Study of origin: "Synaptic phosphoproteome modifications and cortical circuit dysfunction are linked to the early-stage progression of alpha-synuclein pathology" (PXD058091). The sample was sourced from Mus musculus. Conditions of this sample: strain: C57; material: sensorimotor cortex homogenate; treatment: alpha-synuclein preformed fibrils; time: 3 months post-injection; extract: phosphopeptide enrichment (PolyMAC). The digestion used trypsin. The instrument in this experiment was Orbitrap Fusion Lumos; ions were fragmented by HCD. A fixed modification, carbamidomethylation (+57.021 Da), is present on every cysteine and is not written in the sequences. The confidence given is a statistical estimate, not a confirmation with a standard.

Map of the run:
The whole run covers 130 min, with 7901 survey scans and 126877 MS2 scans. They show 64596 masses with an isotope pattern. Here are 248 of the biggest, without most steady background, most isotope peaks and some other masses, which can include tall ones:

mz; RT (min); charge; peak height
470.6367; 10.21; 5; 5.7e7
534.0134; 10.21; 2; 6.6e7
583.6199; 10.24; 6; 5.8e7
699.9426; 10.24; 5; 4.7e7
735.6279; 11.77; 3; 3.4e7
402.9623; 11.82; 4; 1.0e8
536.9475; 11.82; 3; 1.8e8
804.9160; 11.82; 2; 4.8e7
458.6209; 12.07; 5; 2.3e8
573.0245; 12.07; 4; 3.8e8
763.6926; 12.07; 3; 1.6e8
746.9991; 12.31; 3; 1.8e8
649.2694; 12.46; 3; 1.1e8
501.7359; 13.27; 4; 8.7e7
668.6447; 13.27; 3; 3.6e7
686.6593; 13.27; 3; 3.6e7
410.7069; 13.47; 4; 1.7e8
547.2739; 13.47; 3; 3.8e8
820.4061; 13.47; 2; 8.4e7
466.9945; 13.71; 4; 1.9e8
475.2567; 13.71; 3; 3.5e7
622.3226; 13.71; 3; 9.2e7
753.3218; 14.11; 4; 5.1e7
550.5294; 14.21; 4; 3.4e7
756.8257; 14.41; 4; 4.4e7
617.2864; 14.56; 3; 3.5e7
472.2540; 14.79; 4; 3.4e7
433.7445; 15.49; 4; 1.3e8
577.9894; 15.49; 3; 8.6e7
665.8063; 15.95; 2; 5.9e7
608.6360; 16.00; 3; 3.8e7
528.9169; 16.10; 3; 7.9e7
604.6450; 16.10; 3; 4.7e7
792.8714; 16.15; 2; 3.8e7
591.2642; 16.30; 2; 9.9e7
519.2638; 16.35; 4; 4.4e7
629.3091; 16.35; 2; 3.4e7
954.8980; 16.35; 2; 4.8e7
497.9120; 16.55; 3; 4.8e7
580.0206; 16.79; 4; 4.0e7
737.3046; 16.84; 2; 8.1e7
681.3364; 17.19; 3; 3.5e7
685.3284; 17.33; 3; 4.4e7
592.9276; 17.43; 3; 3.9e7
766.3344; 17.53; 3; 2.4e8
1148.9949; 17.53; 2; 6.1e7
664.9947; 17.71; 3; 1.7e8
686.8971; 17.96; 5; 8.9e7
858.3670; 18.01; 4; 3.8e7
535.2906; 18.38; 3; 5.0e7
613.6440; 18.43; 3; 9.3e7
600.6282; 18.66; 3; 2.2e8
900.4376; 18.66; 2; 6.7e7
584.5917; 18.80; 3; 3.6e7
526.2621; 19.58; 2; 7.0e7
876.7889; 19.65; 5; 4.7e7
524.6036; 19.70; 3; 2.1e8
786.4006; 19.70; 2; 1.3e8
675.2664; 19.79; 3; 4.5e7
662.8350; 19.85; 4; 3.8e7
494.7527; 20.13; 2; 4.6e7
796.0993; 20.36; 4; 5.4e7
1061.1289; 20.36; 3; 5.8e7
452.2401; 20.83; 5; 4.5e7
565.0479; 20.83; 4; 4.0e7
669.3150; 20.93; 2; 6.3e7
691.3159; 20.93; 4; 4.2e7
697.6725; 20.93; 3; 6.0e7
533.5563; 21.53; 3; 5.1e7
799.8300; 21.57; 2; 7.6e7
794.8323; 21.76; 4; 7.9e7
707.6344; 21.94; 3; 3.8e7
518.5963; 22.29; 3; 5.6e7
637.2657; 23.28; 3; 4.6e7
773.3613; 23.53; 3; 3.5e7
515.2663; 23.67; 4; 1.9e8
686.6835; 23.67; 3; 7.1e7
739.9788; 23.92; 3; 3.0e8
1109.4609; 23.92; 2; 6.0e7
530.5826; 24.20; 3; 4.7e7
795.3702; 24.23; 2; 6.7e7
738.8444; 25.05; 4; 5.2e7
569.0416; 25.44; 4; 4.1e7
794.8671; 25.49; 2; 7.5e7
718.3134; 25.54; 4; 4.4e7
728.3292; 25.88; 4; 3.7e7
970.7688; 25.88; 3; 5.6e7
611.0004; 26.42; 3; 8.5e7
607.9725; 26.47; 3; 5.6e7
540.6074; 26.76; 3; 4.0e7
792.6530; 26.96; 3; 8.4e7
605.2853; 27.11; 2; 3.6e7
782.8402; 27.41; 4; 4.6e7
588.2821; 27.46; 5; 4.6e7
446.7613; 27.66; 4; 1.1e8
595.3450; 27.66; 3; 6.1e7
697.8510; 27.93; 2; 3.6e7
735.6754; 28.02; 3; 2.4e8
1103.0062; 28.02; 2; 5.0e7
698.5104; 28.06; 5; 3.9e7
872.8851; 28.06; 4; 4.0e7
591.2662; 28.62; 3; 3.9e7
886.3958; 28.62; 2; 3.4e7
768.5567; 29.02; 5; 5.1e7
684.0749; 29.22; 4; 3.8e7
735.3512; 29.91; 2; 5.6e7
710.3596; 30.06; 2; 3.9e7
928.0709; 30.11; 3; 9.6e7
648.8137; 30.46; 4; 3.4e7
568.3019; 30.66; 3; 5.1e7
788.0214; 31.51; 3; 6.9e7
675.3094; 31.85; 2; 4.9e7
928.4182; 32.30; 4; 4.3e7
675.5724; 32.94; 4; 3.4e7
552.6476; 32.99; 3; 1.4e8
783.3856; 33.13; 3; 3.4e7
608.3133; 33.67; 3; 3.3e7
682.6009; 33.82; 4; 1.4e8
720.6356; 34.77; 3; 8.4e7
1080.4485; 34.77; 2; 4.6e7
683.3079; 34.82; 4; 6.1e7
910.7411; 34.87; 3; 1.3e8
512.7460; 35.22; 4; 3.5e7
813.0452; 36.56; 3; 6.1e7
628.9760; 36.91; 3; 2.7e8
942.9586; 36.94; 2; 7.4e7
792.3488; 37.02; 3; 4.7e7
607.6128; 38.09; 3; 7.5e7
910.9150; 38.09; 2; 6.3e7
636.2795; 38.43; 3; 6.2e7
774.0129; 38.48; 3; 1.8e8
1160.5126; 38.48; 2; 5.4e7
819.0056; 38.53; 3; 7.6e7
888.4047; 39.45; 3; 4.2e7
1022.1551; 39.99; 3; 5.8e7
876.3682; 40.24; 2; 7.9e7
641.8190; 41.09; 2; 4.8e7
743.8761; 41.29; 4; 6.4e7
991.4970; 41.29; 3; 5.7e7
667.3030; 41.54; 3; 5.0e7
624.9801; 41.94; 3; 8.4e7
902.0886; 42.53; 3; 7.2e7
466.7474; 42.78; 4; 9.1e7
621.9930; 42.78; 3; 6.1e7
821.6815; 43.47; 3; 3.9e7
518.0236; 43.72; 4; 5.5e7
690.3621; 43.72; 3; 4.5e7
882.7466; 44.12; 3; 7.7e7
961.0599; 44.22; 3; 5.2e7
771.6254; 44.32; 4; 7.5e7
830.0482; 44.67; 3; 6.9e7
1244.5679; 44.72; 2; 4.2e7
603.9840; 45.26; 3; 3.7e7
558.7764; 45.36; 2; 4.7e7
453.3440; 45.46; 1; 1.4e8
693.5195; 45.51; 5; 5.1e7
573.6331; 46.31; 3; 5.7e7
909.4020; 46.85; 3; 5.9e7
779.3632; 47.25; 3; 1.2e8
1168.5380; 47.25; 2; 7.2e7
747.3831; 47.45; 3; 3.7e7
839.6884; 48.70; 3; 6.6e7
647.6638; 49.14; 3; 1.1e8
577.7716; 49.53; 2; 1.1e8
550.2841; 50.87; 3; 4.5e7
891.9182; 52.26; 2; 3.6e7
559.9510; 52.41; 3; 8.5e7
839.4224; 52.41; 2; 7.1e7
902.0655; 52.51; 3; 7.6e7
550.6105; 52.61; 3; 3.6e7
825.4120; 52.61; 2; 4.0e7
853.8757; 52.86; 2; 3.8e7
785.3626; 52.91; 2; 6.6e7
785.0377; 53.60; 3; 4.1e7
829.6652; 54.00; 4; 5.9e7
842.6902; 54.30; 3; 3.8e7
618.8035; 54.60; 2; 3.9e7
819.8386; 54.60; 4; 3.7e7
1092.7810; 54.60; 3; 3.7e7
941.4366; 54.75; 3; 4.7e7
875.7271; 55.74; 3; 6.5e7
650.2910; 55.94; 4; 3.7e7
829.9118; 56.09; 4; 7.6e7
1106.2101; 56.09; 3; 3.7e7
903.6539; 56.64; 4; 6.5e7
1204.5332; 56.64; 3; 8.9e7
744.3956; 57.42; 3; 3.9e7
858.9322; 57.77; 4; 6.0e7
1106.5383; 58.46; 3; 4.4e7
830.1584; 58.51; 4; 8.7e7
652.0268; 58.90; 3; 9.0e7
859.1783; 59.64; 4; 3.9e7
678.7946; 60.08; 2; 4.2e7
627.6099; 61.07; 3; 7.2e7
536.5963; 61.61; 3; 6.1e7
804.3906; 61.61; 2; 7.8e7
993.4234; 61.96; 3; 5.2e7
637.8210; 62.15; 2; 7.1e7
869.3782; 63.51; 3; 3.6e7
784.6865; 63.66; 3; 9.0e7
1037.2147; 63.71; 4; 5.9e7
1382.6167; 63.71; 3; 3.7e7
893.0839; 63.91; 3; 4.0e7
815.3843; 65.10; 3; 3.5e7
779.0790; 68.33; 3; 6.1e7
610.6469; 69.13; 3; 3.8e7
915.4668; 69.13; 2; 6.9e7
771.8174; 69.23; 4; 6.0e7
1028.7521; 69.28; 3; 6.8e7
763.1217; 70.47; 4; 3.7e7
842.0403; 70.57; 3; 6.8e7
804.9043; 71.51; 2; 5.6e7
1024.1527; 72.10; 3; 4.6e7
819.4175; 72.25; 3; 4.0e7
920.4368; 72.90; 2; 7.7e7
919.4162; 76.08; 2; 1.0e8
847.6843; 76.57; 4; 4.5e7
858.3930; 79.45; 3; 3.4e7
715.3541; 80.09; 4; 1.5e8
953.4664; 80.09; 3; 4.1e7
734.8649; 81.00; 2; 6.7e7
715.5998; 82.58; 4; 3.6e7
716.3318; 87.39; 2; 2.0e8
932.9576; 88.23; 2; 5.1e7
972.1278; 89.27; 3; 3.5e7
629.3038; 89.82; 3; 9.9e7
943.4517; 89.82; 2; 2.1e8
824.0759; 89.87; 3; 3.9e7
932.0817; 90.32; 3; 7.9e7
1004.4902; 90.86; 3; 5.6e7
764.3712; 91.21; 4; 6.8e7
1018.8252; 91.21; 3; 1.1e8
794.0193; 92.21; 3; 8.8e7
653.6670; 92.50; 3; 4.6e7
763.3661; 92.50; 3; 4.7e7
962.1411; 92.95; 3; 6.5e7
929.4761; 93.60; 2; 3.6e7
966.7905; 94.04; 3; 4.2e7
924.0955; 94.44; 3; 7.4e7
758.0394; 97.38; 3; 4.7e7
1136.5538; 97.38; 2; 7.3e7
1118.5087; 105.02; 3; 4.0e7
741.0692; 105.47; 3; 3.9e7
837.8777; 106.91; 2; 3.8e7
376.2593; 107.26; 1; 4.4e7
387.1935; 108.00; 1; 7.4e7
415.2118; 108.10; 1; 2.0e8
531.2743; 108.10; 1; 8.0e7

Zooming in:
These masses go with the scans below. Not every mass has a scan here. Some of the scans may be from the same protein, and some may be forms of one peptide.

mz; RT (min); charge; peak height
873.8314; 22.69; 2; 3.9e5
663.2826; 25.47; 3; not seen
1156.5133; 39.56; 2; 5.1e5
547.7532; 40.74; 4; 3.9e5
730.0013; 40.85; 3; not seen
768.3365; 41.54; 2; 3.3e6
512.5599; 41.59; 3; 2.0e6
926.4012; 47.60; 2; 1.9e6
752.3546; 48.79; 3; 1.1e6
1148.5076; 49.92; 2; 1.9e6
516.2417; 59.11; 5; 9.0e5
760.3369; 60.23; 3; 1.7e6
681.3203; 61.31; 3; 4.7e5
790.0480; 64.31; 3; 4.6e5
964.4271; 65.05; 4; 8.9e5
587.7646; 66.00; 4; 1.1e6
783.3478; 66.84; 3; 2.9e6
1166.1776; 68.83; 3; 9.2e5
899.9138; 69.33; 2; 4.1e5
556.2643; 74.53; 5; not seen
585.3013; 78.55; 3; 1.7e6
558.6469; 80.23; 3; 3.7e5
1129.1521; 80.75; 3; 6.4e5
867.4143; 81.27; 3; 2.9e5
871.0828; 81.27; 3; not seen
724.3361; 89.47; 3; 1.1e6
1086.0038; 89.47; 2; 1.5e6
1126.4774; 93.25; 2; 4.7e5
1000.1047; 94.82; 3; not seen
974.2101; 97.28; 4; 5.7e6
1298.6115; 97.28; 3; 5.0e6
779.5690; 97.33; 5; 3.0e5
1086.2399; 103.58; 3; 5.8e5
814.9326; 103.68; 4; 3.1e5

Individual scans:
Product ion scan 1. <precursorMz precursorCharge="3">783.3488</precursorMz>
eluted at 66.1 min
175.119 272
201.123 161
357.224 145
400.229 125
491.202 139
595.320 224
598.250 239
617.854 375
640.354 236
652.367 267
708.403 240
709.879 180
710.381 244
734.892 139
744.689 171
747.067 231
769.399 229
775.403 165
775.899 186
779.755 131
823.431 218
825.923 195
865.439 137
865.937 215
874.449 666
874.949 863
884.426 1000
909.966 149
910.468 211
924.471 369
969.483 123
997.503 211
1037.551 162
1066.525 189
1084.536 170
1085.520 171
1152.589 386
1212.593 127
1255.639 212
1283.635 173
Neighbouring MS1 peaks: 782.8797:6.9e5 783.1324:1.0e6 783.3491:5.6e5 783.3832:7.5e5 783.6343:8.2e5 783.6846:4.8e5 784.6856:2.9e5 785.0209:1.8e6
What it could be: {"ENS[Phospho]PHWEHVDLTDIYKER": 0.90}
Fragment annotation:
- y1, 175.119
- y4, 595.320
- y5, 708.403
- y6, 823.431
- y7, 924.471
- y15^2+, 969.483
- y9, 1152.589

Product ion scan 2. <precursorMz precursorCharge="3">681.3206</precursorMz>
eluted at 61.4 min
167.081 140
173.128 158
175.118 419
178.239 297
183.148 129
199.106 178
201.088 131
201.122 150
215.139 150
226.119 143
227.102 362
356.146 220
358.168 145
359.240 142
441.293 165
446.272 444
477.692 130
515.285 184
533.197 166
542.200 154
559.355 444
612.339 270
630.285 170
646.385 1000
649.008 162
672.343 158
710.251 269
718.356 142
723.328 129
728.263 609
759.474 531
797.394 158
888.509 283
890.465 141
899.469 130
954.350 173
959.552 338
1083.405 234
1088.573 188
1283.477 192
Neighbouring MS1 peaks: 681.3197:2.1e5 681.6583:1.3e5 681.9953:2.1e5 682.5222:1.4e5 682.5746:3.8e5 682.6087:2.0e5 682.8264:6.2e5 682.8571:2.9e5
What it could be: {"SRS[Phospho]TSEPEEAELSLSLAR": 0.45, "SRST[Phospho]SEPEEAELSLSLAR": 0.30, "S[Phospho]RSTSEPEEAELSLSLAR": 0.15, "SRSTS[Phospho]EPEEAELSLSLAR": 0.10}
Fragment annotation, taking the likeliest candidate:
- LS-CO internal, 173.128
- y1, 175.118
- EP-CO internal, 199.106
- EA internal, 201.088
- LS internal, 201.122
- EP internal, 227.102
- EPE internal, 356.146
- y3, 359.240
- y4, 446.272
- b9-H2O^2+, 533.197
- b9^2+, 542.200
- y5, 559.355
- b6-H3PO4, 630.285
- y6, 646.385
- b6-H2O, 710.251
- b6, 728.263
- y7, 759.474
- y8, 888.509
- b8, 954.350
- y9, 959.552
- b9, 1083.405
- b11, 1283.477

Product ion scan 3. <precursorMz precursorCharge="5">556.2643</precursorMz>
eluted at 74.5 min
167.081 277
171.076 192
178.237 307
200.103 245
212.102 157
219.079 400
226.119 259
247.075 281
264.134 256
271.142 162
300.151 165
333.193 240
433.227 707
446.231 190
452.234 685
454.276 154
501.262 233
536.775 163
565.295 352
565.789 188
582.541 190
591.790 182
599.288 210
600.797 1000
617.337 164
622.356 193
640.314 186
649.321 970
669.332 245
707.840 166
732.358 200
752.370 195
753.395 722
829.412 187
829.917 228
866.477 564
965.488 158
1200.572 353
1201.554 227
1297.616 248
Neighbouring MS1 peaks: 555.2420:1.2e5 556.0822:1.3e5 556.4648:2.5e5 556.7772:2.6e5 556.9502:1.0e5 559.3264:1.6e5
What it could be: {"GPAGAAAFLHEPPS[Phospho]PPPSFDHYLGHK": 0.90}
Fragment annotation:
- AGA internal, 200.103
- b3, 226.119
- y4, 454.276
- y10-H2O^2+, 591.790
- y10^2+, 600.797
- y5, 617.337
- y11-H2O^2+, 640.314
- y11^2+, 649.321
- y13-H3PO4^2+, 732.358
- y15-H3PO4^2+, 829.412
- y15-H3PO4^2+ iso1, 829.917
- y10, 1200.572
- y11, 1297.616

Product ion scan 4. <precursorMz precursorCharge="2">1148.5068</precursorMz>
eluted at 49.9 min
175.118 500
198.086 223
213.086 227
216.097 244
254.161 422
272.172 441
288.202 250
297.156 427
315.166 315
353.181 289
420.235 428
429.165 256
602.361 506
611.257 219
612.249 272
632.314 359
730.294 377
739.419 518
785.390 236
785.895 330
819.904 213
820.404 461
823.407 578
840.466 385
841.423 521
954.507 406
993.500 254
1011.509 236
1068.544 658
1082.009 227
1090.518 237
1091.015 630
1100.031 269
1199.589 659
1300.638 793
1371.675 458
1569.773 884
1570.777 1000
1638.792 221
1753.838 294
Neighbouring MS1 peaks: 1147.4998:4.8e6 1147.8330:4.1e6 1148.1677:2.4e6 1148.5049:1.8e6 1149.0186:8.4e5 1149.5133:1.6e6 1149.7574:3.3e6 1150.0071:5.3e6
What it could be: {"QSVMNS[Phospho]PTATMNNTHSNILR": 0.90}
Fragment annotation:
- y1, 175.118
- b2-H2O, 198.086
- b2, 216.097
- y2, 288.202
- b3-H2O, 297.156
- b3, 315.166
- y5, 602.361
- y6, 739.419
- y14^2+, 785.390
- y14^2+ iso1, 785.895
- y15-H3PO4^2+, 819.904
- y7, 840.466
- y8, 954.507
- y9, 1068.544
- y10, 1199.589
- y11, 1300.638
- y12, 1371.675
- y14, 1569.773
- y14 iso1, 1570.777
- y15-H3PO4, 1638.792

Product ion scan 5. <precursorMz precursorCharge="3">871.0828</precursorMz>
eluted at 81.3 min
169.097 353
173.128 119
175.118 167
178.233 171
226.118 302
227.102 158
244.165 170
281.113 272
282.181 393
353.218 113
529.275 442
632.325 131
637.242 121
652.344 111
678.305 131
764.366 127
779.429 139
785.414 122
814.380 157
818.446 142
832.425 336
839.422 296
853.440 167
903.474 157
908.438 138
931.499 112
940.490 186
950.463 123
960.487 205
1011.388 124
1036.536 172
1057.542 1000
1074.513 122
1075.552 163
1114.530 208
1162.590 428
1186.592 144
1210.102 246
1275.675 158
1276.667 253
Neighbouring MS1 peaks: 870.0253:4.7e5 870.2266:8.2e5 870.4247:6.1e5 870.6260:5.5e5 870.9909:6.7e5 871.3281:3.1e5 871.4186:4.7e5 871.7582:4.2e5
What it could be: {"VCS[Phospho]PIISGLYQGAGAPGAGGFGAQAPK": 0.85}
Fragment annotation:
- GAP internal, 226.118
- y2, 244.165
- y12^2+, 529.275
- b5, 637.242
- b6-H3PO4, 652.344
- y9, 832.425
- y10, 903.474
- y11, 960.487
- y12, 1057.542

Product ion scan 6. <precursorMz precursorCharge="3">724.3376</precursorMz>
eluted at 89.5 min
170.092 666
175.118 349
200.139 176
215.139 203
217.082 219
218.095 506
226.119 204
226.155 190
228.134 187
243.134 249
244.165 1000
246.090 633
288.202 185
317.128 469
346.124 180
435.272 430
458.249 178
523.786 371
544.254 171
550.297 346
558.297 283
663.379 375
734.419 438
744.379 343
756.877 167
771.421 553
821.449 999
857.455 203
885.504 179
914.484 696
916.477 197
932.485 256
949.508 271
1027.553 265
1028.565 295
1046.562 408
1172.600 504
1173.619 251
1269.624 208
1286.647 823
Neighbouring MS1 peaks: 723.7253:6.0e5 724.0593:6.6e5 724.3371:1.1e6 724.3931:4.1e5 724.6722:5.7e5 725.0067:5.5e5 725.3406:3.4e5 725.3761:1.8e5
What it could be: {"NMANLSGVNGS[Phospho]PQSALDFIR": 0.99}
Fragment annotation:
- y1, 175.118
- NL-CO internal, 200.139
- a2, 218.095
- PQ internal, 226.119
- NL internal, 228.134
- b2, 246.090
- y2, 288.202
- b3, 317.128
- y3, 435.272
- y9^2+, 523.786
- b5, 544.254
- y4, 550.297
- y10-H3PO4^2+, 558.297
- y5, 663.379
- y6, 734.419
- y7, 821.449
- y8-NH3, 932.485
- y8, 949.508
- y9, 1046.562
- y11-H3PO4, 1172.600
- y12-H3PO4, 1286.647

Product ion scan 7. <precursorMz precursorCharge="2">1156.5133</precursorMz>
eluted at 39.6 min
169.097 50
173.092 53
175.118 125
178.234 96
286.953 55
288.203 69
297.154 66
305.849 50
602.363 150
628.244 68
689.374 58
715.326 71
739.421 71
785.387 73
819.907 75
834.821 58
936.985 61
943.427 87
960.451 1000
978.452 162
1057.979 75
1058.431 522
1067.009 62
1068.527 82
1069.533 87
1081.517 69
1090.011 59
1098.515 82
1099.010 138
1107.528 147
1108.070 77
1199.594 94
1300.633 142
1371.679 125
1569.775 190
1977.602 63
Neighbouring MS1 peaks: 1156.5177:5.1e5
Relative to scan 4, this peptide measures about 16.01 Da heavier. Shared peaks include that scan's y2, y5, y6, y10, y11, y12, y14 and y14^2+.
What it could be: {"QSVM[Oxidation]NS[Phospho]PTATMNNTHSNILR": 0.85}
Fragment annotation:
- y1, 175.118
- y2, 288.203
- b3-H2O, 297.154
- y5, 602.363
- y6, 739.421
- y14^2+, 785.387
- y15-H3PO4^2+, 819.907
- parent-H3PO4^2+, 1107.528
- y10, 1199.594
- y11, 1300.633
- y12, 1371.679
- y14, 1569.775

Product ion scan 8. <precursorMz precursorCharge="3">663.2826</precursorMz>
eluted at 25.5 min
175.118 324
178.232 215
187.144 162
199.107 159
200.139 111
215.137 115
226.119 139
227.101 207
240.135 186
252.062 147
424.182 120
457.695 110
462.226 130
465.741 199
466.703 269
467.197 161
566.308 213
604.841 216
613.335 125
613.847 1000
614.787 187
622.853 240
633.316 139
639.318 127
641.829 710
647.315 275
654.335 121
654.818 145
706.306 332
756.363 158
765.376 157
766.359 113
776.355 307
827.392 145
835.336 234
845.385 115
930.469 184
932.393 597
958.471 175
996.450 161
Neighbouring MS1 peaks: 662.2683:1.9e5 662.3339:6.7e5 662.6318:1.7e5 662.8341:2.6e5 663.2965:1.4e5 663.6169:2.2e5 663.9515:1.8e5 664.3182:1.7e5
What it could be: {"LKASSCES[Phospho]IPEEDSEAR": 0.95}
Fragment annotation:
- y1, 175.118
- y8-H2O^2+, 457.695
- y4, 462.226
- y8^2+, 466.703
- b6, 647.315
- y6, 706.306
- b7, 776.355
- y7, 835.336
- b8-H3PO4, 845.385
- y8, 932.393
- b9-H3PO4, 958.471

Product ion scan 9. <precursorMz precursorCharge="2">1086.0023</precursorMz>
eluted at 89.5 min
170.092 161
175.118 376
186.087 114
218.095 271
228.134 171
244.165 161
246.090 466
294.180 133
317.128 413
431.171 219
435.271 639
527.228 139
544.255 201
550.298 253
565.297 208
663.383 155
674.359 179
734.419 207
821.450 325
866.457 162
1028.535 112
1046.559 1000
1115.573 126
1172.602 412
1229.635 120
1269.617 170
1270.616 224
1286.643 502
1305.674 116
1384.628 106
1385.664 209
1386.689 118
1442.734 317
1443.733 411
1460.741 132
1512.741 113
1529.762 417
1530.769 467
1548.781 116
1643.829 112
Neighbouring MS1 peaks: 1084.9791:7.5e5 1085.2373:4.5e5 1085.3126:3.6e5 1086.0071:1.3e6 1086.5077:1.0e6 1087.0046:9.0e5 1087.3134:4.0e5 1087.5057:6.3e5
Same neutral mass as scan 6, in a different charge state and at about the same time. Shared peaks include that scan's b5, y1, y3, y4, y5, y6, y7 and y9.
What it could be: {"NMANLSGVNGS[Phospho]PQSALDFIR": 0.99}
Fragment annotation:
- y1, 175.118
- AN internal, 186.087
- a2, 218.095
- NL internal, 228.134
- b2, 246.090
- b3, 317.128
- b4, 431.171
- y3, 435.271
- b5-NH3, 527.228
- b5, 544.255
- y4, 550.298
- y5, 663.383
- y6, 734.419
- y7, 821.450
- y9, 1046.559
- y11-H3PO4, 1172.602
- y12-H3PO4, 1286.643
- y12, 1384.628
- y14-H3PO4, 1442.734
- y14-H3PO4 iso1, 1443.733
- y15-H3PO4, 1529.762
- y15-H3PO4 iso1, 1530.769

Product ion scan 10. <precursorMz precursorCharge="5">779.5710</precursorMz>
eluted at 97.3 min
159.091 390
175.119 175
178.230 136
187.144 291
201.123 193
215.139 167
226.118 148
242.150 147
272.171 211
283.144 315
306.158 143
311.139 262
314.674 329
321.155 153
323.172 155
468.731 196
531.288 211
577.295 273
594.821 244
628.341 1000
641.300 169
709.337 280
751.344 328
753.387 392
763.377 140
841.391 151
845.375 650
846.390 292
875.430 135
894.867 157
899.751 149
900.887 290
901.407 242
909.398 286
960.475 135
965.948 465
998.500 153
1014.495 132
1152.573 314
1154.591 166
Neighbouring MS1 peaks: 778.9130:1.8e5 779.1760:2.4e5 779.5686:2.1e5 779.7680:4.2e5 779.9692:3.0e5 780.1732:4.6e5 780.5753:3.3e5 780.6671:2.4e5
What it could be: {"TLY[Phospho]EEAEEASDISQQVANLAISPTTPGPSWPGDALR": 0.15, "TLYEEAEEASDISQQVANLAIS[Phospho]PTTPGPSWPGDALR": 0.15, "TLYEEAEEASDISQQVANLAISPTT[Phospho]PGPSWPGDALR": 0.10, "TLYEEAEEAS[Phospho]DISQQVANLAISPTTPGPSWPGDALR": 0.10}
Fragment annotation, taking the likeliest candidate:
- immonium W, 159.091
- y1, 175.119
- a2, 187.144
- b2, 215.139
- y6-NH3^2+, 306.158
- y6^2+, 314.674
- y5, 531.288
- y6, 628.341
- y9, 998.500
- y11, 1152.573

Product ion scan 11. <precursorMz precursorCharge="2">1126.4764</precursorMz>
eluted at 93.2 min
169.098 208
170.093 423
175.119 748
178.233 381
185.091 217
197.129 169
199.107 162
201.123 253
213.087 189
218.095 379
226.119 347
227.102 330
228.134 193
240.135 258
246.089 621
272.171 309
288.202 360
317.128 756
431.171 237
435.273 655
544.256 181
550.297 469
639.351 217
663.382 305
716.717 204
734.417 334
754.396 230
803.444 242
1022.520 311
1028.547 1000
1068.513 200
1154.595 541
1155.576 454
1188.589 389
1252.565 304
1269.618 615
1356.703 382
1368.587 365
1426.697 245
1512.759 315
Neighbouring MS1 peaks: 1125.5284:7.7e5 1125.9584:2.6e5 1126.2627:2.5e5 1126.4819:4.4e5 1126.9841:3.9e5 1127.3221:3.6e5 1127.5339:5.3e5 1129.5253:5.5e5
What it could be: {"NMANLSGVNGS[Phospho]PQS[Phospho]ALDFIR as its M+1 isotope": 0.85}
Fragment annotation:
- y1, 175.119
- LS internal, 201.123
- a2, 218.095
- PQ internal, 226.119
- NL internal, 228.134
- b2, 246.089
- y2, 288.202
- b3, 317.128
- b4, 431.171
- y3, 435.273
- b5, 544.256
- y4, 550.297
- y5, 663.382
- y6, 734.417
- y7-H3PO4, 803.444
- y9-H3PO4, 1028.547
- b13-H3PO4, 1252.565

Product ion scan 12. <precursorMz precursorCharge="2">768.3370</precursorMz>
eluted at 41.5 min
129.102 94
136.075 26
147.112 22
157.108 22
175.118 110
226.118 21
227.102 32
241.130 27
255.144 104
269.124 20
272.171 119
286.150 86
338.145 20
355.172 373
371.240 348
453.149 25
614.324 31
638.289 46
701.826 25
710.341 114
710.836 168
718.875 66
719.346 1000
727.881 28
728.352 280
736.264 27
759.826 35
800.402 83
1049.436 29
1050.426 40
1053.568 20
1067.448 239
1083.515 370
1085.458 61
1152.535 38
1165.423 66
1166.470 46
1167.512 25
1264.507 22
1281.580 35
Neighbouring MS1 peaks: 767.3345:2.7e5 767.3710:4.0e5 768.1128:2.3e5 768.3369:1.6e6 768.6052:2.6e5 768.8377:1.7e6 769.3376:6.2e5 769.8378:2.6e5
What it could be: {"RES[Phospho]PGEWGADVPR": 0.99}
Fragment annotation:
- y1-H2O, 157.108
- y1, 175.118
- y2-NH3, 255.144
- b2-NH3, 269.124
- y2, 272.171
- b2, 286.150
- b3-H3PO4, 355.172
- y3, 371.240
- b3, 453.149
- y6, 614.324
- b6-H3PO4, 638.289
- parent-H3PO4^2+, 719.346
- b6, 736.264
- parent-NH3^2+, 759.826
- y7, 800.402
- b10-H3PO4, 1067.448
- y10, 1083.515
- y11-H3PO4, 1152.535
- b10, 1165.423
- b11, 1264.507
- y12-H3PO4, 1281.580

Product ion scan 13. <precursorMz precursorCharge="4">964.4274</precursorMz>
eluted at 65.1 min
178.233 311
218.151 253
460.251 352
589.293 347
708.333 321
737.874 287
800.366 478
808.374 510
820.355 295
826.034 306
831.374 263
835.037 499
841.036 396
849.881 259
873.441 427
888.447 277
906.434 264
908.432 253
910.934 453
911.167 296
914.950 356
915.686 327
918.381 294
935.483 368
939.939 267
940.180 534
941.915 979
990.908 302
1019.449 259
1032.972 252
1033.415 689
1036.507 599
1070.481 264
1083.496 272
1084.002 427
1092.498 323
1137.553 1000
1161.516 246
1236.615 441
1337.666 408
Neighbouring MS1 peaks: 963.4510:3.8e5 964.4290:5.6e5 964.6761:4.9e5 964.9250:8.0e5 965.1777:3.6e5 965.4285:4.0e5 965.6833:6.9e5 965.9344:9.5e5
What it could be: {"SDRYSGHDDLIRS[Phospho]DVS[Phospho]DISTHTVTYGNIEGNAAK as its M+1 isotope": 0.40, "S[Phospho]DRYSGHDDLIRSDVS[Phospho]DISTHTVTYGNIEGNAAK as its M+1 isotope": 0.15, "SDRYS[Phospho]GHDDLIRSDVS[Phospho]DISTHTVTYGNIEGNAAK as its M+1 isotope": 0.10, "S[Phospho]DRYS[Phospho]GHDDLIRSDVSDISTHTVTYGNIEGNAAK as its M+1 isotope": 0.05}
Fragment annotation, taking the likeliest candidate:
- y2, 218.151
- y5, 460.251
- y6, 589.293
- b12^2+, 708.333
- y14^2+, 737.874
- b14-H3PO4^2+, 800.366
- b15-H3PO4^2+, 849.881
- y9, 873.441
- y17^2+, 888.447
- b8, 918.381
- b17-H3PO4^2+, 990.908
- y10, 1036.507
- y20-NH3^2+, 1070.481
- y11, 1137.553
- y12, 1236.615
- y13, 1337.666

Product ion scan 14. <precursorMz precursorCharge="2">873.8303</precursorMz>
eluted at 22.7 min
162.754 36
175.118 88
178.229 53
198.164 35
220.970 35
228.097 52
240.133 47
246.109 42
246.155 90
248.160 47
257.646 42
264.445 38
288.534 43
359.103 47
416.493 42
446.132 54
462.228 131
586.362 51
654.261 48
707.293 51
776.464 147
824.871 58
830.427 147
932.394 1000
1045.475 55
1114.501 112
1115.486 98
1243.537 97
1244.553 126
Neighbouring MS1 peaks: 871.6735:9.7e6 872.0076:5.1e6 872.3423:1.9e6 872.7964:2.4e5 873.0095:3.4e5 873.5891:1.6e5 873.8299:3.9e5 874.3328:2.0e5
Compared with scan 8, the neutral mass is about 241.18 Da lighter. The peaks in common include scan 8's y1, y4 and y8.
What it could be: {"ASSCES[Phospho]IPEEDSEAR": 0.95}
Fragment annotation:
- y1, 175.118
- b3-H2O, 228.097
- b3, 246.109
- y2, 246.155
- y4, 462.228
- y8, 932.394
- y9, 1045.475
- y10-H3PO4, 1114.501
- y11-H3PO4, 1243.537

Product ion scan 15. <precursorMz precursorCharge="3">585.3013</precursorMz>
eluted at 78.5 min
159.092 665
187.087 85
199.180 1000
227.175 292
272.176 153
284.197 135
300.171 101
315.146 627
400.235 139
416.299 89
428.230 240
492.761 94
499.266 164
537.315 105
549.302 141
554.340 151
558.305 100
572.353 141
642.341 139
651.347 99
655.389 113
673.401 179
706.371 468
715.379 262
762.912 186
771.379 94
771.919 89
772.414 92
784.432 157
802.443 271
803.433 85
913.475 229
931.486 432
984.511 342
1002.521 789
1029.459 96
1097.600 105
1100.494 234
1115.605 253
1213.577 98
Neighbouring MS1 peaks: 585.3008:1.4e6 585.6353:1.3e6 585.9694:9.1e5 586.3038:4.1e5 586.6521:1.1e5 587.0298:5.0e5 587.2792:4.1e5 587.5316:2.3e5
What it could be: {"ILGAWLAEETSS[Phospho]LRK": 0.70, "ILGAWLAEETS[Phospho]SLRK": 0.25}
Fragment annotation, taking the likeliest candidate:
- immonium W, 159.092
- a2, 199.180
- b2, 227.175
- WL-CO internal, 272.176
- b3, 284.197
- WL internal, 300.171
- GAW internal, 315.146
- y3, 416.299
- LGAW internal, 428.230
- y10-H3PO4^2+, 558.305
- y5-H3PO4, 572.353
- y11-H3PO4^2+, 651.347
- y6-H3PO4, 673.401
- y13-H3PO4^2+, 715.379
- y6, 771.379
- y14-H3PO4^2+, 771.919
- y14-H3PO4^2+ iso1, 772.414
- y7-H3PO4, 802.443
- y8-H3PO4, 931.486
- y9-H3PO4, 1002.521
- y8, 1029.459
- y9, 1100.494
- y10-H3PO4, 1115.605
- y10, 1213.577

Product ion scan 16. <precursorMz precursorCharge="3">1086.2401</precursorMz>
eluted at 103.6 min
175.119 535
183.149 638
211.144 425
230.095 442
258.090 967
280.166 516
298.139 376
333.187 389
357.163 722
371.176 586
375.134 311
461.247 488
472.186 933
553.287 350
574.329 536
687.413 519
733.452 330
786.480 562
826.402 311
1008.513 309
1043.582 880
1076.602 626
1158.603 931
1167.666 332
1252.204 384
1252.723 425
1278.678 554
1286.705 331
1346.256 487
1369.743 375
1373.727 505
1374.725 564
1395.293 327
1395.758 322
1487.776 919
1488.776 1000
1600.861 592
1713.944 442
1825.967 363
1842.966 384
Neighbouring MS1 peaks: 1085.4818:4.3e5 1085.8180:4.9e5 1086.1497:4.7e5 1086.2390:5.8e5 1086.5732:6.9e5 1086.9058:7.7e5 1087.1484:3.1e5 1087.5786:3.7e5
What it could be: {"IPCVDAGLIS[Phospho]PLVQLLNSKDQEVLLQTGR": 0.99}
Fragment annotation:
- y1, 175.119
- a2, 183.149
- b2, 211.144
- PC-CO internal, 230.095
- PC internal, 258.090
- y3, 333.187
- b3, 371.176
- CVD internal, 375.134
- y4, 461.247
- PCVD internal, 472.186
- y5, 574.329
- y6, 687.413
- y7, 786.480
- b10-H3PO4, 1008.513
- y9, 1043.582
- y10, 1158.603
- y23-H3PO4^2+, 1252.204
- y11, 1286.705
- y12, 1373.727
- y12 iso1, 1374.725
- y13, 1487.776
- y13 iso1, 1488.776
- y14, 1600.861
- y15, 1713.944

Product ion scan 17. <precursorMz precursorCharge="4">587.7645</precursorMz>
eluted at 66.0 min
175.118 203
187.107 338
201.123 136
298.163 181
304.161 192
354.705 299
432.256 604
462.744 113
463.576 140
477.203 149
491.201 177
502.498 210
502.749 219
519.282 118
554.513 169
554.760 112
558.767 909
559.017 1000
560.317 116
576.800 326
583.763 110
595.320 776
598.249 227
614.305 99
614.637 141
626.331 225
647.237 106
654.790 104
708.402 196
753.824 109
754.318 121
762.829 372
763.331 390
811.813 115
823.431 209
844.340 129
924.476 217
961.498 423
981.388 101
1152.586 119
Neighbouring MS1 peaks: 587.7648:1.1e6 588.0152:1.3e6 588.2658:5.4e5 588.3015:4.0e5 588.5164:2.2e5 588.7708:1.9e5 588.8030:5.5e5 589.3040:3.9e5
Same neutral mass as scan 1, in a different charge state and at about the same time. The peaks in common include that scan's y1, y4, y5, y6, y7 and y9.
What it could be: {"ENS[Phospho]PHWEHVDLTDIYKER": 0.99}
Fragment annotation:
- y1, 175.118
- y4^2+, 298.163
- y2, 304.161
- y5^2+, 354.705
- y3, 432.256
- y7^2+, 462.744
- y11^3+, 463.576
- y8^2+, 519.282
- y9^2+, 576.800
- y4, 595.320
- y14^3+, 614.305
- y14^3+ iso1, 614.637
- y10^2+, 626.331
- b10-H2O^2+, 647.237
- y5, 708.402
- b13-H2O^2+, 811.813
- y6, 823.431
- y7, 924.476
- y9, 1152.586

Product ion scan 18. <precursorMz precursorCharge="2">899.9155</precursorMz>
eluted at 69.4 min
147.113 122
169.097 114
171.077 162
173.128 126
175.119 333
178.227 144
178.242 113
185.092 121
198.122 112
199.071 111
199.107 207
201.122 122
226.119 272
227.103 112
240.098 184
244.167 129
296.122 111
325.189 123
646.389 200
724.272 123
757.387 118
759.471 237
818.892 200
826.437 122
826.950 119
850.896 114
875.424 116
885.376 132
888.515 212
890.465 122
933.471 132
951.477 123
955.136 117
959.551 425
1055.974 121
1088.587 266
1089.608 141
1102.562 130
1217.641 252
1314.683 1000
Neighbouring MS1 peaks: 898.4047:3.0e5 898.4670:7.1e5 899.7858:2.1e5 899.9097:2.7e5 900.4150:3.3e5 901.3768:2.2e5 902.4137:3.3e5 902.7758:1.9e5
What it could be: {"S[Phospho]TSEPEEAELSLSLAR": 0.55, "ST[Phospho]SEPEEAELSLSLAR": 0.25, "STS[Phospho]EPEEAELSLSLAR": 0.05}
Fragment annotation, taking the likeliest candidate:
- b2-H3PO4, 171.077
- LS-CO internal, 173.128
- y1, 175.119
- EP-CO internal, 199.107
- LS internal, 201.122
- EP internal, 227.103
- y6, 646.389
- y7, 759.471
- y8, 888.515
- y9, 959.551
- y10, 1088.587
- y11, 1217.641
- y12, 1314.683

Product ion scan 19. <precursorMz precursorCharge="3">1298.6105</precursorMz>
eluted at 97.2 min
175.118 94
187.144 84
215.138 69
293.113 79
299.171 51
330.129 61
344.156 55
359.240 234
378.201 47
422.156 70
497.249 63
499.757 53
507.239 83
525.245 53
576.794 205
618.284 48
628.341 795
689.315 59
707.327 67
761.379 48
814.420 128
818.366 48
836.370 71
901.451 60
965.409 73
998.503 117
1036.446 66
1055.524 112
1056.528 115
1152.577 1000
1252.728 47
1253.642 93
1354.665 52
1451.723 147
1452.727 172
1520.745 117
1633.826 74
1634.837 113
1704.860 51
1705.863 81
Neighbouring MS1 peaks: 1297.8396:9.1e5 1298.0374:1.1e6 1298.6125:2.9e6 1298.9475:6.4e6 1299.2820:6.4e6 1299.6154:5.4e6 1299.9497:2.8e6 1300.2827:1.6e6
What it could be: {"TLYEEAEEASDISQQVANLAIS[Phospho]PTTPGPSWPGDALR": 0.98}
Fragment annotation:
- y1, 175.118
- a2, 187.144
- b2, 215.138
- YE internal, 293.113
- QVA internal, 299.171
- EEA internal, 330.129
- SQQ internal, 344.156
- y3, 359.240
- b3, 378.201
- YEE internal, 422.156
- y9^2+, 499.757
- b4, 507.239
- PGPSW internal, 525.245
- y11^2+, 576.794
- y6, 628.341
- b6-H2O, 689.315
- b6, 707.327
- y7, 814.420
- b7, 836.370
- y8, 901.451
- b8, 965.409
- y9, 998.503
- b9, 1036.446
- y10, 1055.524
- y10 iso1, 1056.528
- y11, 1152.577
- y13, 1354.665
- y14, 1451.723
- y14 iso1, 1452.727
- y15-H3PO4, 1520.745
- y16-H3PO4, 1633.826
- y16-H3PO4 iso1, 1634.837
- y17-H3PO4, 1704.860
- y17-H3PO4 iso1, 1705.863

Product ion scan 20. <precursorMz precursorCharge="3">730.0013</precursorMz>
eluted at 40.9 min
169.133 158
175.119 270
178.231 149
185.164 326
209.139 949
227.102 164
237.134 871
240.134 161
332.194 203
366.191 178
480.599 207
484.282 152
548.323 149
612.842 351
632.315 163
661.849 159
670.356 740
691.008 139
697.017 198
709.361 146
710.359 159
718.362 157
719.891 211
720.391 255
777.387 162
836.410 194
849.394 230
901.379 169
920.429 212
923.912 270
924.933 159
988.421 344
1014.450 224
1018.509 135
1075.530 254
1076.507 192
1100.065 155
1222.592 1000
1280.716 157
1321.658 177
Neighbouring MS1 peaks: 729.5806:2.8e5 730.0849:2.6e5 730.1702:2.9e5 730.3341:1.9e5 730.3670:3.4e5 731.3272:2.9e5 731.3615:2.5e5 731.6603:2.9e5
What it could be: {"LVEWCEAKDHAGVMGESNR": 0.90}
Fragment annotation:
- y1, 175.119
- a2, 185.164
- y8, 849.394
- y9, 920.429
- y16^2+, 923.912
- y17^2+, 988.421

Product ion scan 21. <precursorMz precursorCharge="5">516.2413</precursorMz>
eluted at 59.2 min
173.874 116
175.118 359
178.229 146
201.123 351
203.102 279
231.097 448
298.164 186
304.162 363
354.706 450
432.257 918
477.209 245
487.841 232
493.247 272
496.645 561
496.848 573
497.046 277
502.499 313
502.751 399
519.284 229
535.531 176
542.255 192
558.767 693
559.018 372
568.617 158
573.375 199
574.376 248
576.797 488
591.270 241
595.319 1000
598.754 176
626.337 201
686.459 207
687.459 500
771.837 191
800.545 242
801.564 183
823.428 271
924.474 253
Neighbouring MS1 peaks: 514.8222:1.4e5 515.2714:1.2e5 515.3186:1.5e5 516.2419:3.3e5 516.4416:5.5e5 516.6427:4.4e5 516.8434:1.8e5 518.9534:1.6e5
Against scan 17, this peptide measures about 229.14 Da heavier. Recurring here: scan 17's y4, y4^2+, y5^2+, y6, y7, y8^2+, y9^2+ and y10^2+.
What it could be: {"TKENS[Phospho]PHWEHVDLTDIYKER": 0.50, "T[Phospho]KENSPHWEHVDLTDIYKER": 0.45}
Fragment annotation, taking the likeliest candidate:
- y1, 175.118
- y4^2+, 298.164
- y2, 304.162
- y5^2+, 354.706
- y3, 432.257
- parent-H3PO4^5+, 496.645
- parent-H3PO4^5+ iso1, 496.848
- parent-H3PO4^5+ iso2, 497.046
- y8^2+, 519.284
- b5-H3PO4, 542.255
- y13^3+, 568.617
- y9^2+, 576.797
- y4, 595.319
- y10^2+, 626.337
- y6, 823.428
- y7, 924.474

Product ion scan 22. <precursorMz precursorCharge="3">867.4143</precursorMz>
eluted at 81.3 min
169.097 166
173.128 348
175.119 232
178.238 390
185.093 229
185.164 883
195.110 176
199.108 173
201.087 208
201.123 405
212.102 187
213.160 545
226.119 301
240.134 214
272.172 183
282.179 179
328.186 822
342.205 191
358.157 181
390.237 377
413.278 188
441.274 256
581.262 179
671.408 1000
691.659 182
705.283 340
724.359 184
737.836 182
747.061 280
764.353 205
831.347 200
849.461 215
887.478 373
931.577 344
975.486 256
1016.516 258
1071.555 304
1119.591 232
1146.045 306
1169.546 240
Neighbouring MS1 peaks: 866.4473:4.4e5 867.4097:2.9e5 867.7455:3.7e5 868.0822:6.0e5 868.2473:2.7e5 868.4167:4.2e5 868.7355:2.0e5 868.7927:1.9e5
What it could be: {"LVDIICDKMSES[Phospho]LETDPAITAAK": 0.60, "LVDIICDKMS[Phospho]ESLETDPAITAAK": 0.30}
Fragment annotation, taking the likeliest candidate:
- PA internal, 169.097
- a2, 185.164
- y2-NH3, 201.123
- b2, 213.160
- PAI internal, 282.179
- b3, 328.186
- DII internal, 342.205
- y4, 390.237
- a4, 413.278
- b4, 441.274
- y7, 671.408
- y9, 887.478
- y10, 1016.516

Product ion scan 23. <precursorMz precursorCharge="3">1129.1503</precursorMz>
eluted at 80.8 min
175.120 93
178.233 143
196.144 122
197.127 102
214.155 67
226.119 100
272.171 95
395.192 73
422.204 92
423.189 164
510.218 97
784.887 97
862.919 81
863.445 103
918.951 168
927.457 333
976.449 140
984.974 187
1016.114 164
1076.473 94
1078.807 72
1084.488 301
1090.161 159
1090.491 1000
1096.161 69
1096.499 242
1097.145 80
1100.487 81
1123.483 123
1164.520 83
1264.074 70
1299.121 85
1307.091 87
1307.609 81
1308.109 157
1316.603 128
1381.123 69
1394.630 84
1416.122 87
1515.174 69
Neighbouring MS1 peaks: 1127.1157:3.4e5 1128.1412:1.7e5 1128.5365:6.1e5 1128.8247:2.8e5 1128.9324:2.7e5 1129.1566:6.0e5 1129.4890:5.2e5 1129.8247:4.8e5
What it could be: {"QLSESESS[Phospho]LEMDDERYFNEMSAQGLRPR as its M+1 isotope": 0.35, "QLSESES[Phospho]SLEMDDERYFNEMSAQGLRPR as its M+1 isotope": 0.35, "Q[Deamidated]LS[Phospho]ESESSLEMDDERYFNEMSAQGLRPR": 0.05, "QLS[Phospho]ESESSLEMDDERYFNEMSAQGLRPR as its M+1 isotope": 0.05}
Fragment annotation, taking the likeliest candidate:
- y1, 175.120
- a2, 214.155
- y2, 272.171
- y13^2+, 784.887
- y15-NH3^2+, 918.951
- y15^2+, 927.457
- y16-NH3^2+, 976.449
- y16^2+, 984.974
- parent-H3PO4^3+, 1096.161
- parent-H3PO4^3+ iso1, 1096.499
- y22-H3PO4^2+, 1307.091

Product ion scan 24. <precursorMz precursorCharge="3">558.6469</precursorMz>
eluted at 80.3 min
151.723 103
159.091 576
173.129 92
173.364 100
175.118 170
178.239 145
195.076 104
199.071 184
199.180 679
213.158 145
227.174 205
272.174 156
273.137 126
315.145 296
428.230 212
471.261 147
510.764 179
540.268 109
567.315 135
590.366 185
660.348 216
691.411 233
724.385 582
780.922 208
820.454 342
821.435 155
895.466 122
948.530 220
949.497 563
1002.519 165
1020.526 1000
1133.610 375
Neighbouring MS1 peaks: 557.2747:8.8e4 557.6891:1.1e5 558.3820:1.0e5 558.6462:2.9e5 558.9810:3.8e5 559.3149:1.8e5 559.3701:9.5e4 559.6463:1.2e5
What it could be: {"ILGAWLAEETSSLRK": 0.99}
Fragment annotation:
- immonium W, 159.091
- a2, 199.180
- b2, 227.174
- GAW internal, 315.145
- LGAW internal, 428.230
- y9^2+, 510.764
- y10^2+, 567.315
- y5, 590.366
- y11^2+, 660.348
- y6, 691.411
- y13^2+, 724.385
- y14^2+, 780.922
- y7, 820.454
- y8, 949.497
- y9-H2O, 1002.519
- y9, 1020.526
- y10, 1133.610

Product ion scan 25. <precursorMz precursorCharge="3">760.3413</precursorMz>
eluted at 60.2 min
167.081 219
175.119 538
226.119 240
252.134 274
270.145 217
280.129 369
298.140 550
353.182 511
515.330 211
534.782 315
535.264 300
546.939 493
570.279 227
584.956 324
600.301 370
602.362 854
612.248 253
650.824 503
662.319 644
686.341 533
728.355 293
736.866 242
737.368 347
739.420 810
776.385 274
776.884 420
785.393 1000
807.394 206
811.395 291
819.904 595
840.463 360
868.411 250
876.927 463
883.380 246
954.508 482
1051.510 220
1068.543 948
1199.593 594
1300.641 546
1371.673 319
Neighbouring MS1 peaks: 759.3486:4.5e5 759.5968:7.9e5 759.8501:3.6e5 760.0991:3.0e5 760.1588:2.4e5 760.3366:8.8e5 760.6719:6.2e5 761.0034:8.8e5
Relative to scan 4, the neutral mass is about 17.00 Da lighter. Recurring here: scan 4's y6, y7, y8, y9, y10, y11, y12 and y14^2+.
What it could be: {"[Gln->pyro-Glu]-QSVMNS[Phospho]PTATMNNTHSNILR": 0.90}
Fragment annotation:
- y1, 175.119
- a3, 270.145
- b3-H2O, 280.129
- b3, 298.140
- y4, 515.330
- y9^2+, 534.782
- y10^2+, 600.301
- y5, 602.362
- b6-H3PO4, 612.248
- y11^2+, 650.824
- y12^2+, 686.341
- y13-NH3^2+, 728.355
- y13^2+, 736.866
- y13^2+ iso1, 737.368
- y6, 739.420
- y14-H2O^2+, 776.385
- y14-NH3^2+, 776.884
- y14^2+, 785.393
- y15-H3PO4^2+, 819.904
- y7, 840.463
- y16-H3PO4^2+, 876.927
- y8, 954.508
- y9, 1068.543
- y10, 1199.593
- y11, 1300.641
- y12, 1371.673

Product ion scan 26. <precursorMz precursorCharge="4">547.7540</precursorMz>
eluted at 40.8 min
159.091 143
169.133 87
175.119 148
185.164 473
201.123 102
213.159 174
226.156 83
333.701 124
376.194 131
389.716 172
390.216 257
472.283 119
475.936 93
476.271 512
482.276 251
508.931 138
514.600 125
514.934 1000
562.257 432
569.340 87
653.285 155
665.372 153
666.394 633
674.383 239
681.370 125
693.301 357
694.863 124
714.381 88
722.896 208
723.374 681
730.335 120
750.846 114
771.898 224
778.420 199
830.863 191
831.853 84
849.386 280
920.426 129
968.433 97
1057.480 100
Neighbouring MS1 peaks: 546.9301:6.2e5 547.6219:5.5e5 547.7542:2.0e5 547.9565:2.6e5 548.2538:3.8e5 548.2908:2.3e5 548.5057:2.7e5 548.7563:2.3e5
Same neutral mass as scan 20, at another charge and at about the same time. Shared peaks include scan 20's y1, y8 and y9.
What it could be: {"LVEWCEAKDHAGVMGESNR": 0.99}
Fragment annotation:
- immonium W, 159.091
- y1, 175.119
- a2, 185.164
- b2, 213.159
- y3, 376.194
- y5, 562.257
- y6, 693.301
- y14^2+, 750.846
- y15^2+, 830.863
- y8, 849.386
- y9, 920.426
- y10, 1057.480

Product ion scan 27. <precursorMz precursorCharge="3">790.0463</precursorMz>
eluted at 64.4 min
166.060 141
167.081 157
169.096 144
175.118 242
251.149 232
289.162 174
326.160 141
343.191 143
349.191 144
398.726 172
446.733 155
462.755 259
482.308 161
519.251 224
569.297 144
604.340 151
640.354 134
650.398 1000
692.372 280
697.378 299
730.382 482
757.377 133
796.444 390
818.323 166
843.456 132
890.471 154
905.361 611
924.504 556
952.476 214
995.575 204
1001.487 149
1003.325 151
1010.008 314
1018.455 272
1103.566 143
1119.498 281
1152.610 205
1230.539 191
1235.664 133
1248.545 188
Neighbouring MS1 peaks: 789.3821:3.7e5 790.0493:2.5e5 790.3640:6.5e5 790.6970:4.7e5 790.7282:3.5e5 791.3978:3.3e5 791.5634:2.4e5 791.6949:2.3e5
What it could be: {"VGPVSTVGVTAS[Phospho]LTT[Phospho]EPPIEPR as its M+1 isotope": 0.20, "RYAEEEMYRPHPAFYRPR": 0.10}
Fragment annotation, taking the likeliest candidate:
- y1, 175.118
- b7, 640.354
- b8, 697.378
- b9, 796.444
- y8, 1018.455
- y9, 1119.498

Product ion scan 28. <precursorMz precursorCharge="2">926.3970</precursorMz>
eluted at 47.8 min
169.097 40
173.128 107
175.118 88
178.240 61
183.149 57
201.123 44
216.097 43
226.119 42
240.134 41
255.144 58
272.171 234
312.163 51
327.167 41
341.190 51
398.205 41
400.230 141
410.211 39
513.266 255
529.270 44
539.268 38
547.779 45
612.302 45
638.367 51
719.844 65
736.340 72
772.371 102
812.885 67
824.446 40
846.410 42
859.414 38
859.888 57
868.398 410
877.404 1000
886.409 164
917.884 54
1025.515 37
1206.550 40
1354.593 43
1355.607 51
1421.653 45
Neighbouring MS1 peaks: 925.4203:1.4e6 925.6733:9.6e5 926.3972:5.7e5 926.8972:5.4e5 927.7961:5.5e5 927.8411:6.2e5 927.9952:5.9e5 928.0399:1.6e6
What it could be: {"EWGGTES[Phospho]PRGWEAGPR": 0.99}
Fragment annotation:
- y1, 175.118
- GGT internal, 216.097
- AGP internal, 226.119
- y2-NH3, 255.144
- y2, 272.171
- y3-NH3, 312.163
- y4, 400.230
- y9^2+, 513.266
- y5, 529.270
- y10-H3PO4^2+, 547.779
- y11-H3PO4^2+, 612.302
- y14-H3PO4^2+, 719.844
- y7, 772.371
- y15-H3PO4^2+, 812.885
- parent-H3PO4^2+, 877.404
- parent-NH3^2+, 917.884
- y9, 1025.515

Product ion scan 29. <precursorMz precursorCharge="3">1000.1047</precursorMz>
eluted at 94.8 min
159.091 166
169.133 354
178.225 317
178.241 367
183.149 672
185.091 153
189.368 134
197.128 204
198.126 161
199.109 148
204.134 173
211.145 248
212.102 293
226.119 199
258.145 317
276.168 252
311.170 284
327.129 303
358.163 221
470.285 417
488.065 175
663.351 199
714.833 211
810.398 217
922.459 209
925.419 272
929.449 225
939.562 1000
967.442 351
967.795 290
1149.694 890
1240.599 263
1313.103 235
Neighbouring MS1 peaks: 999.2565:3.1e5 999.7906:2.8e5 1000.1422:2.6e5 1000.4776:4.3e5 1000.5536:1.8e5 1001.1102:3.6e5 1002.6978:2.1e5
What it could be: unidentified

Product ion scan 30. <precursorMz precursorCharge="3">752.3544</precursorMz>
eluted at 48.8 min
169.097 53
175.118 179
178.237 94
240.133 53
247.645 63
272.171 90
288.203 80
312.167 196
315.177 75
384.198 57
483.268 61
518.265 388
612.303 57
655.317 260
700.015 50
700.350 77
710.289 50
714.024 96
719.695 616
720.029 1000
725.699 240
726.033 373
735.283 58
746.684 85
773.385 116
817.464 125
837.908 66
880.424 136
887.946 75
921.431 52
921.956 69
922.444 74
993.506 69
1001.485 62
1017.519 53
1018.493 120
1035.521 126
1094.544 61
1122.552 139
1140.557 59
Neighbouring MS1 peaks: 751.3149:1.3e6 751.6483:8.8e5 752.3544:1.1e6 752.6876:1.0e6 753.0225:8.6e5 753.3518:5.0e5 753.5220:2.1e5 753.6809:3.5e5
What it could be: {"SARS[Phospho]VEGPGGLEPSLDEYRR": 0.98}
Fragment annotation:
- y1, 175.118
- y3^2+, 247.645
- y4^2+, 312.167
- b3, 315.177
- b4-H3PO4, 384.198
- b5-H3PO4, 483.268
- y8^2+, 518.265
- b6-H3PO4, 612.303
- b6, 710.289
- parent-H3PO4^3+, 719.695
- parent-H3PO4^3+ iso1, 720.029
- parent-NH3^3+, 746.684
- y14^2+, 773.385
- y15^2+, 837.908
- b10-H3PO4, 880.424
- y17-H3PO4^2+, 921.956
- b11-H3PO4, 993.506
- y8-H2O, 1017.519
- y8-NH3, 1018.493
- y8, 1035.521
- b12-H3PO4, 1122.552

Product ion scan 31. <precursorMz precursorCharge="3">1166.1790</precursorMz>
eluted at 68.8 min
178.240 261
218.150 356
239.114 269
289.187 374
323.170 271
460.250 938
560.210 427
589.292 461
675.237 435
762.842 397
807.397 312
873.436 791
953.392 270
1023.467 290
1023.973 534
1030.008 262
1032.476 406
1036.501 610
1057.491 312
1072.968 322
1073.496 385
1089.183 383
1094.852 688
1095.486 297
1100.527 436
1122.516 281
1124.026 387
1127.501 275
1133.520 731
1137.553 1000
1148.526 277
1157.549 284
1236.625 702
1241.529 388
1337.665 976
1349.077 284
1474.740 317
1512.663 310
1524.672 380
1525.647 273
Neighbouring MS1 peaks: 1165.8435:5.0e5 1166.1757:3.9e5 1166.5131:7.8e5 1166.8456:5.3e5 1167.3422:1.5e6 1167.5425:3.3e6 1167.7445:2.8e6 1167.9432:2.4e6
What it could be: {"YSGHDDLIRS[Phospho]DVS[Phospho]DISTHTVTYGNIEGNAAK as its M+1 isotope": 0.50, "YSGHDDLIRS[Phospho]DVSDIS[Phospho]THTVTYGNIEGNAAK as its M+1 isotope": 0.30}
Fragment annotation, taking the likeliest candidate:
- y2, 218.150
- TH internal, 239.114
- y3, 289.187
- y5, 460.250
- b5, 560.210
- y6, 589.292
- b6, 675.237
- y9, 873.436
- y20-H3PO4^2+, 1030.008
- y10, 1036.501
- b9, 1057.491
- y21-H2O^2+, 1127.501
- y11, 1137.553
- y12, 1236.625
- y13, 1337.665
- y14, 1474.740

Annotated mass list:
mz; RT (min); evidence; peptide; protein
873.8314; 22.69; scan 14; ASSCES[Phospho]IPEEDSEAR; Sphkap
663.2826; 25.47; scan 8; LKASSCES[Phospho]IPEEDSEAR; Sphkap
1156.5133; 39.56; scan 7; QSVM[Oxidation]NS[Phospho]PTATMNNTHSNILR; Grin2b
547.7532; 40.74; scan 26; LVEWCEAKDHAGVMGESNR; Rap1gds1
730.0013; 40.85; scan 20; LVEWCEAKDHAGVMGESNR; Rap1gds1
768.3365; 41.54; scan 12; RES[Phospho]PGEWGADVPR; Lmtk3
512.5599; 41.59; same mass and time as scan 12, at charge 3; RES[Phospho]PGEWGADVPR; Lmtk3
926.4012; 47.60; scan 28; EWGGTES[Phospho]PRGWEAGPR; Lmtk3
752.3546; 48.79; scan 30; SARS[Phospho]VEGPGGLEPSLDEYRR; Fam171a2
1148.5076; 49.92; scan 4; QSVMNS[Phospho]PTATMNNTHSNILR; Grin2b
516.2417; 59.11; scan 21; TKENS[Phospho]PHWEHVDLTDIYKER (site uncertain); Grin2b
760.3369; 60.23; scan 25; [Gln->pyro-Glu]-QSVMNS[Phospho]PTATMNNTHSNILR; Grin2b
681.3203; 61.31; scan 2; SRS[Phospho]TSEPEEAELSLSLAR (site uncertain); Lysmd2
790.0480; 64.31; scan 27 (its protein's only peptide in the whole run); VGPVSTVGVTAS[Phospho]LTT[Phospho]EPPIEPR as its M+1 isotope (only a guess); Tnxb, if the peptide is right (rests on one peptide)
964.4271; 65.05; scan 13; SDRYSGHDDLIRS[Phospho]DVS[Phospho]DISTHTVTYGNIEGNAAK as its M+1 isotope (only a guess); Grin2b, if the peptide is right
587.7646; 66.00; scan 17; ENS[Phospho]PHWEHVDLTDIYKER; Grin2b
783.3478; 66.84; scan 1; ENS[Phospho]PHWEHVDLTDIYKER; Grin2b
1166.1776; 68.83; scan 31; YSGHDDLIRS[Phospho]DVS[Phospho]DISTHTVTYGNIEGNAAK as its M+1 isotope (uncertain); Grin2b, if the peptide is right
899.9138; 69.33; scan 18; S[Phospho]TSEPEEAELSLSLAR (site uncertain); Lysmd2
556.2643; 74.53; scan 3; GPAGAAAFLHEPPS[Phospho]PPPSFDHYLGHK; Fam171a2
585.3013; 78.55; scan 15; ILGAWLAEETSS[Phospho]LRK (site uncertain); Ncdn
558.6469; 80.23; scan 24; ILGAWLAEETSSLRK; Ncdn
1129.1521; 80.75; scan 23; QLSESESS[Phospho]LEMDDERYFNEMSAQGLRPR as its M+1 isotope (modification uncertain); Ccdc6
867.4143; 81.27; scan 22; LVDIICDKMSES[Phospho]LETDPAITAAK (site uncertain); Rab3c
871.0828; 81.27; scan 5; VCS[Phospho]PIISGLYQGAGAPGAGGFGAQAPK; Hspa1a
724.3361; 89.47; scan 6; NMANLSGVNGS[Phospho]PQSALDFIR; Grin2b
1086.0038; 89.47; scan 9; NMANLSGVNGS[Phospho]PQSALDFIR; Grin2b
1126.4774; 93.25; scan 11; NMANLSGVNGS[Phospho]PQS[Phospho]ALDFIR as its M+1 isotope; Grin2b
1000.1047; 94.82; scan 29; unknown; -
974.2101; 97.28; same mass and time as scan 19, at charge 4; TLYEEAEEASDISQQVANLAIS[Phospho]PTTPGPSWPGDALR; Ncdn
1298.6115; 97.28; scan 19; TLYEEAEEASDISQQVANLAIS[Phospho]PTTPGPSWPGDALR; Ncdn
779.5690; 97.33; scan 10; TLY[Phospho]EEAEEASDISQQVANLAISPTTPGPSWPGDALR (only a guess); Ncdn, if the peptide is right
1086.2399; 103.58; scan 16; IPCVDAGLIS[Phospho]PLVQLLNSKDQEVLLQTGR; Rap1gds1
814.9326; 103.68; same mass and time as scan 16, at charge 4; IPCVDAGLIS[Phospho]PLVQLLNSKDQEVLLQTGR; Rap1gds1

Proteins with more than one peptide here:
- Scans 1, 4, 6, 7, 9, 11, 17, 21 and 25: 4 peptides of Glutamate receptor ionotropic, NMDA 2B (Grin2b, Q01097). These scans cover residues 881-900, 907-926 and 1139-1158 of its 1482 residues. Scans 13 and 31 may belong here too.
- Scans 2 and 18: 2 peptides of LysM and putative peptidoglycan-binding domain-containing protein 2 (Lysmd2, Q9D7V2). These scans cover residues 29-46 of its 215 residues.
- Scans 3 and 30: 2 peptides of Protein FAM171A2 (Fam171a2, A2A699). These scans cover residues 442-487 of its 822 residues.
- Scans 8 and 14: 2 peptides of A-kinase anchor protein SPHKAP (Sphkap, Q6NSW3). These scans cover residues 1063-1079 of its 1687 residues.
- Scans 12 and 28: 2 peptides of non-specific serine/threonine protein kinase (Lmtk3, A0A3B2WCD2). These scans cover residues 896-908 and 1013-1028 of its 1446 residues.
- Scans 15, 19 and 24: 2 peptides of Neurochondrin (Ncdn, Q9Z0E0). These scans cover residues 398-412 and 427-462 of its 729 residues. Scan 10 may belong here too.
- Scans 16, 20 and 26: 2 peptides of Rap1 GTPase-GDP dissociation stimulator 1 (Rap1gds1, E9Q912). These scans cover residues 83-111 and 450-468 of its 607 residues.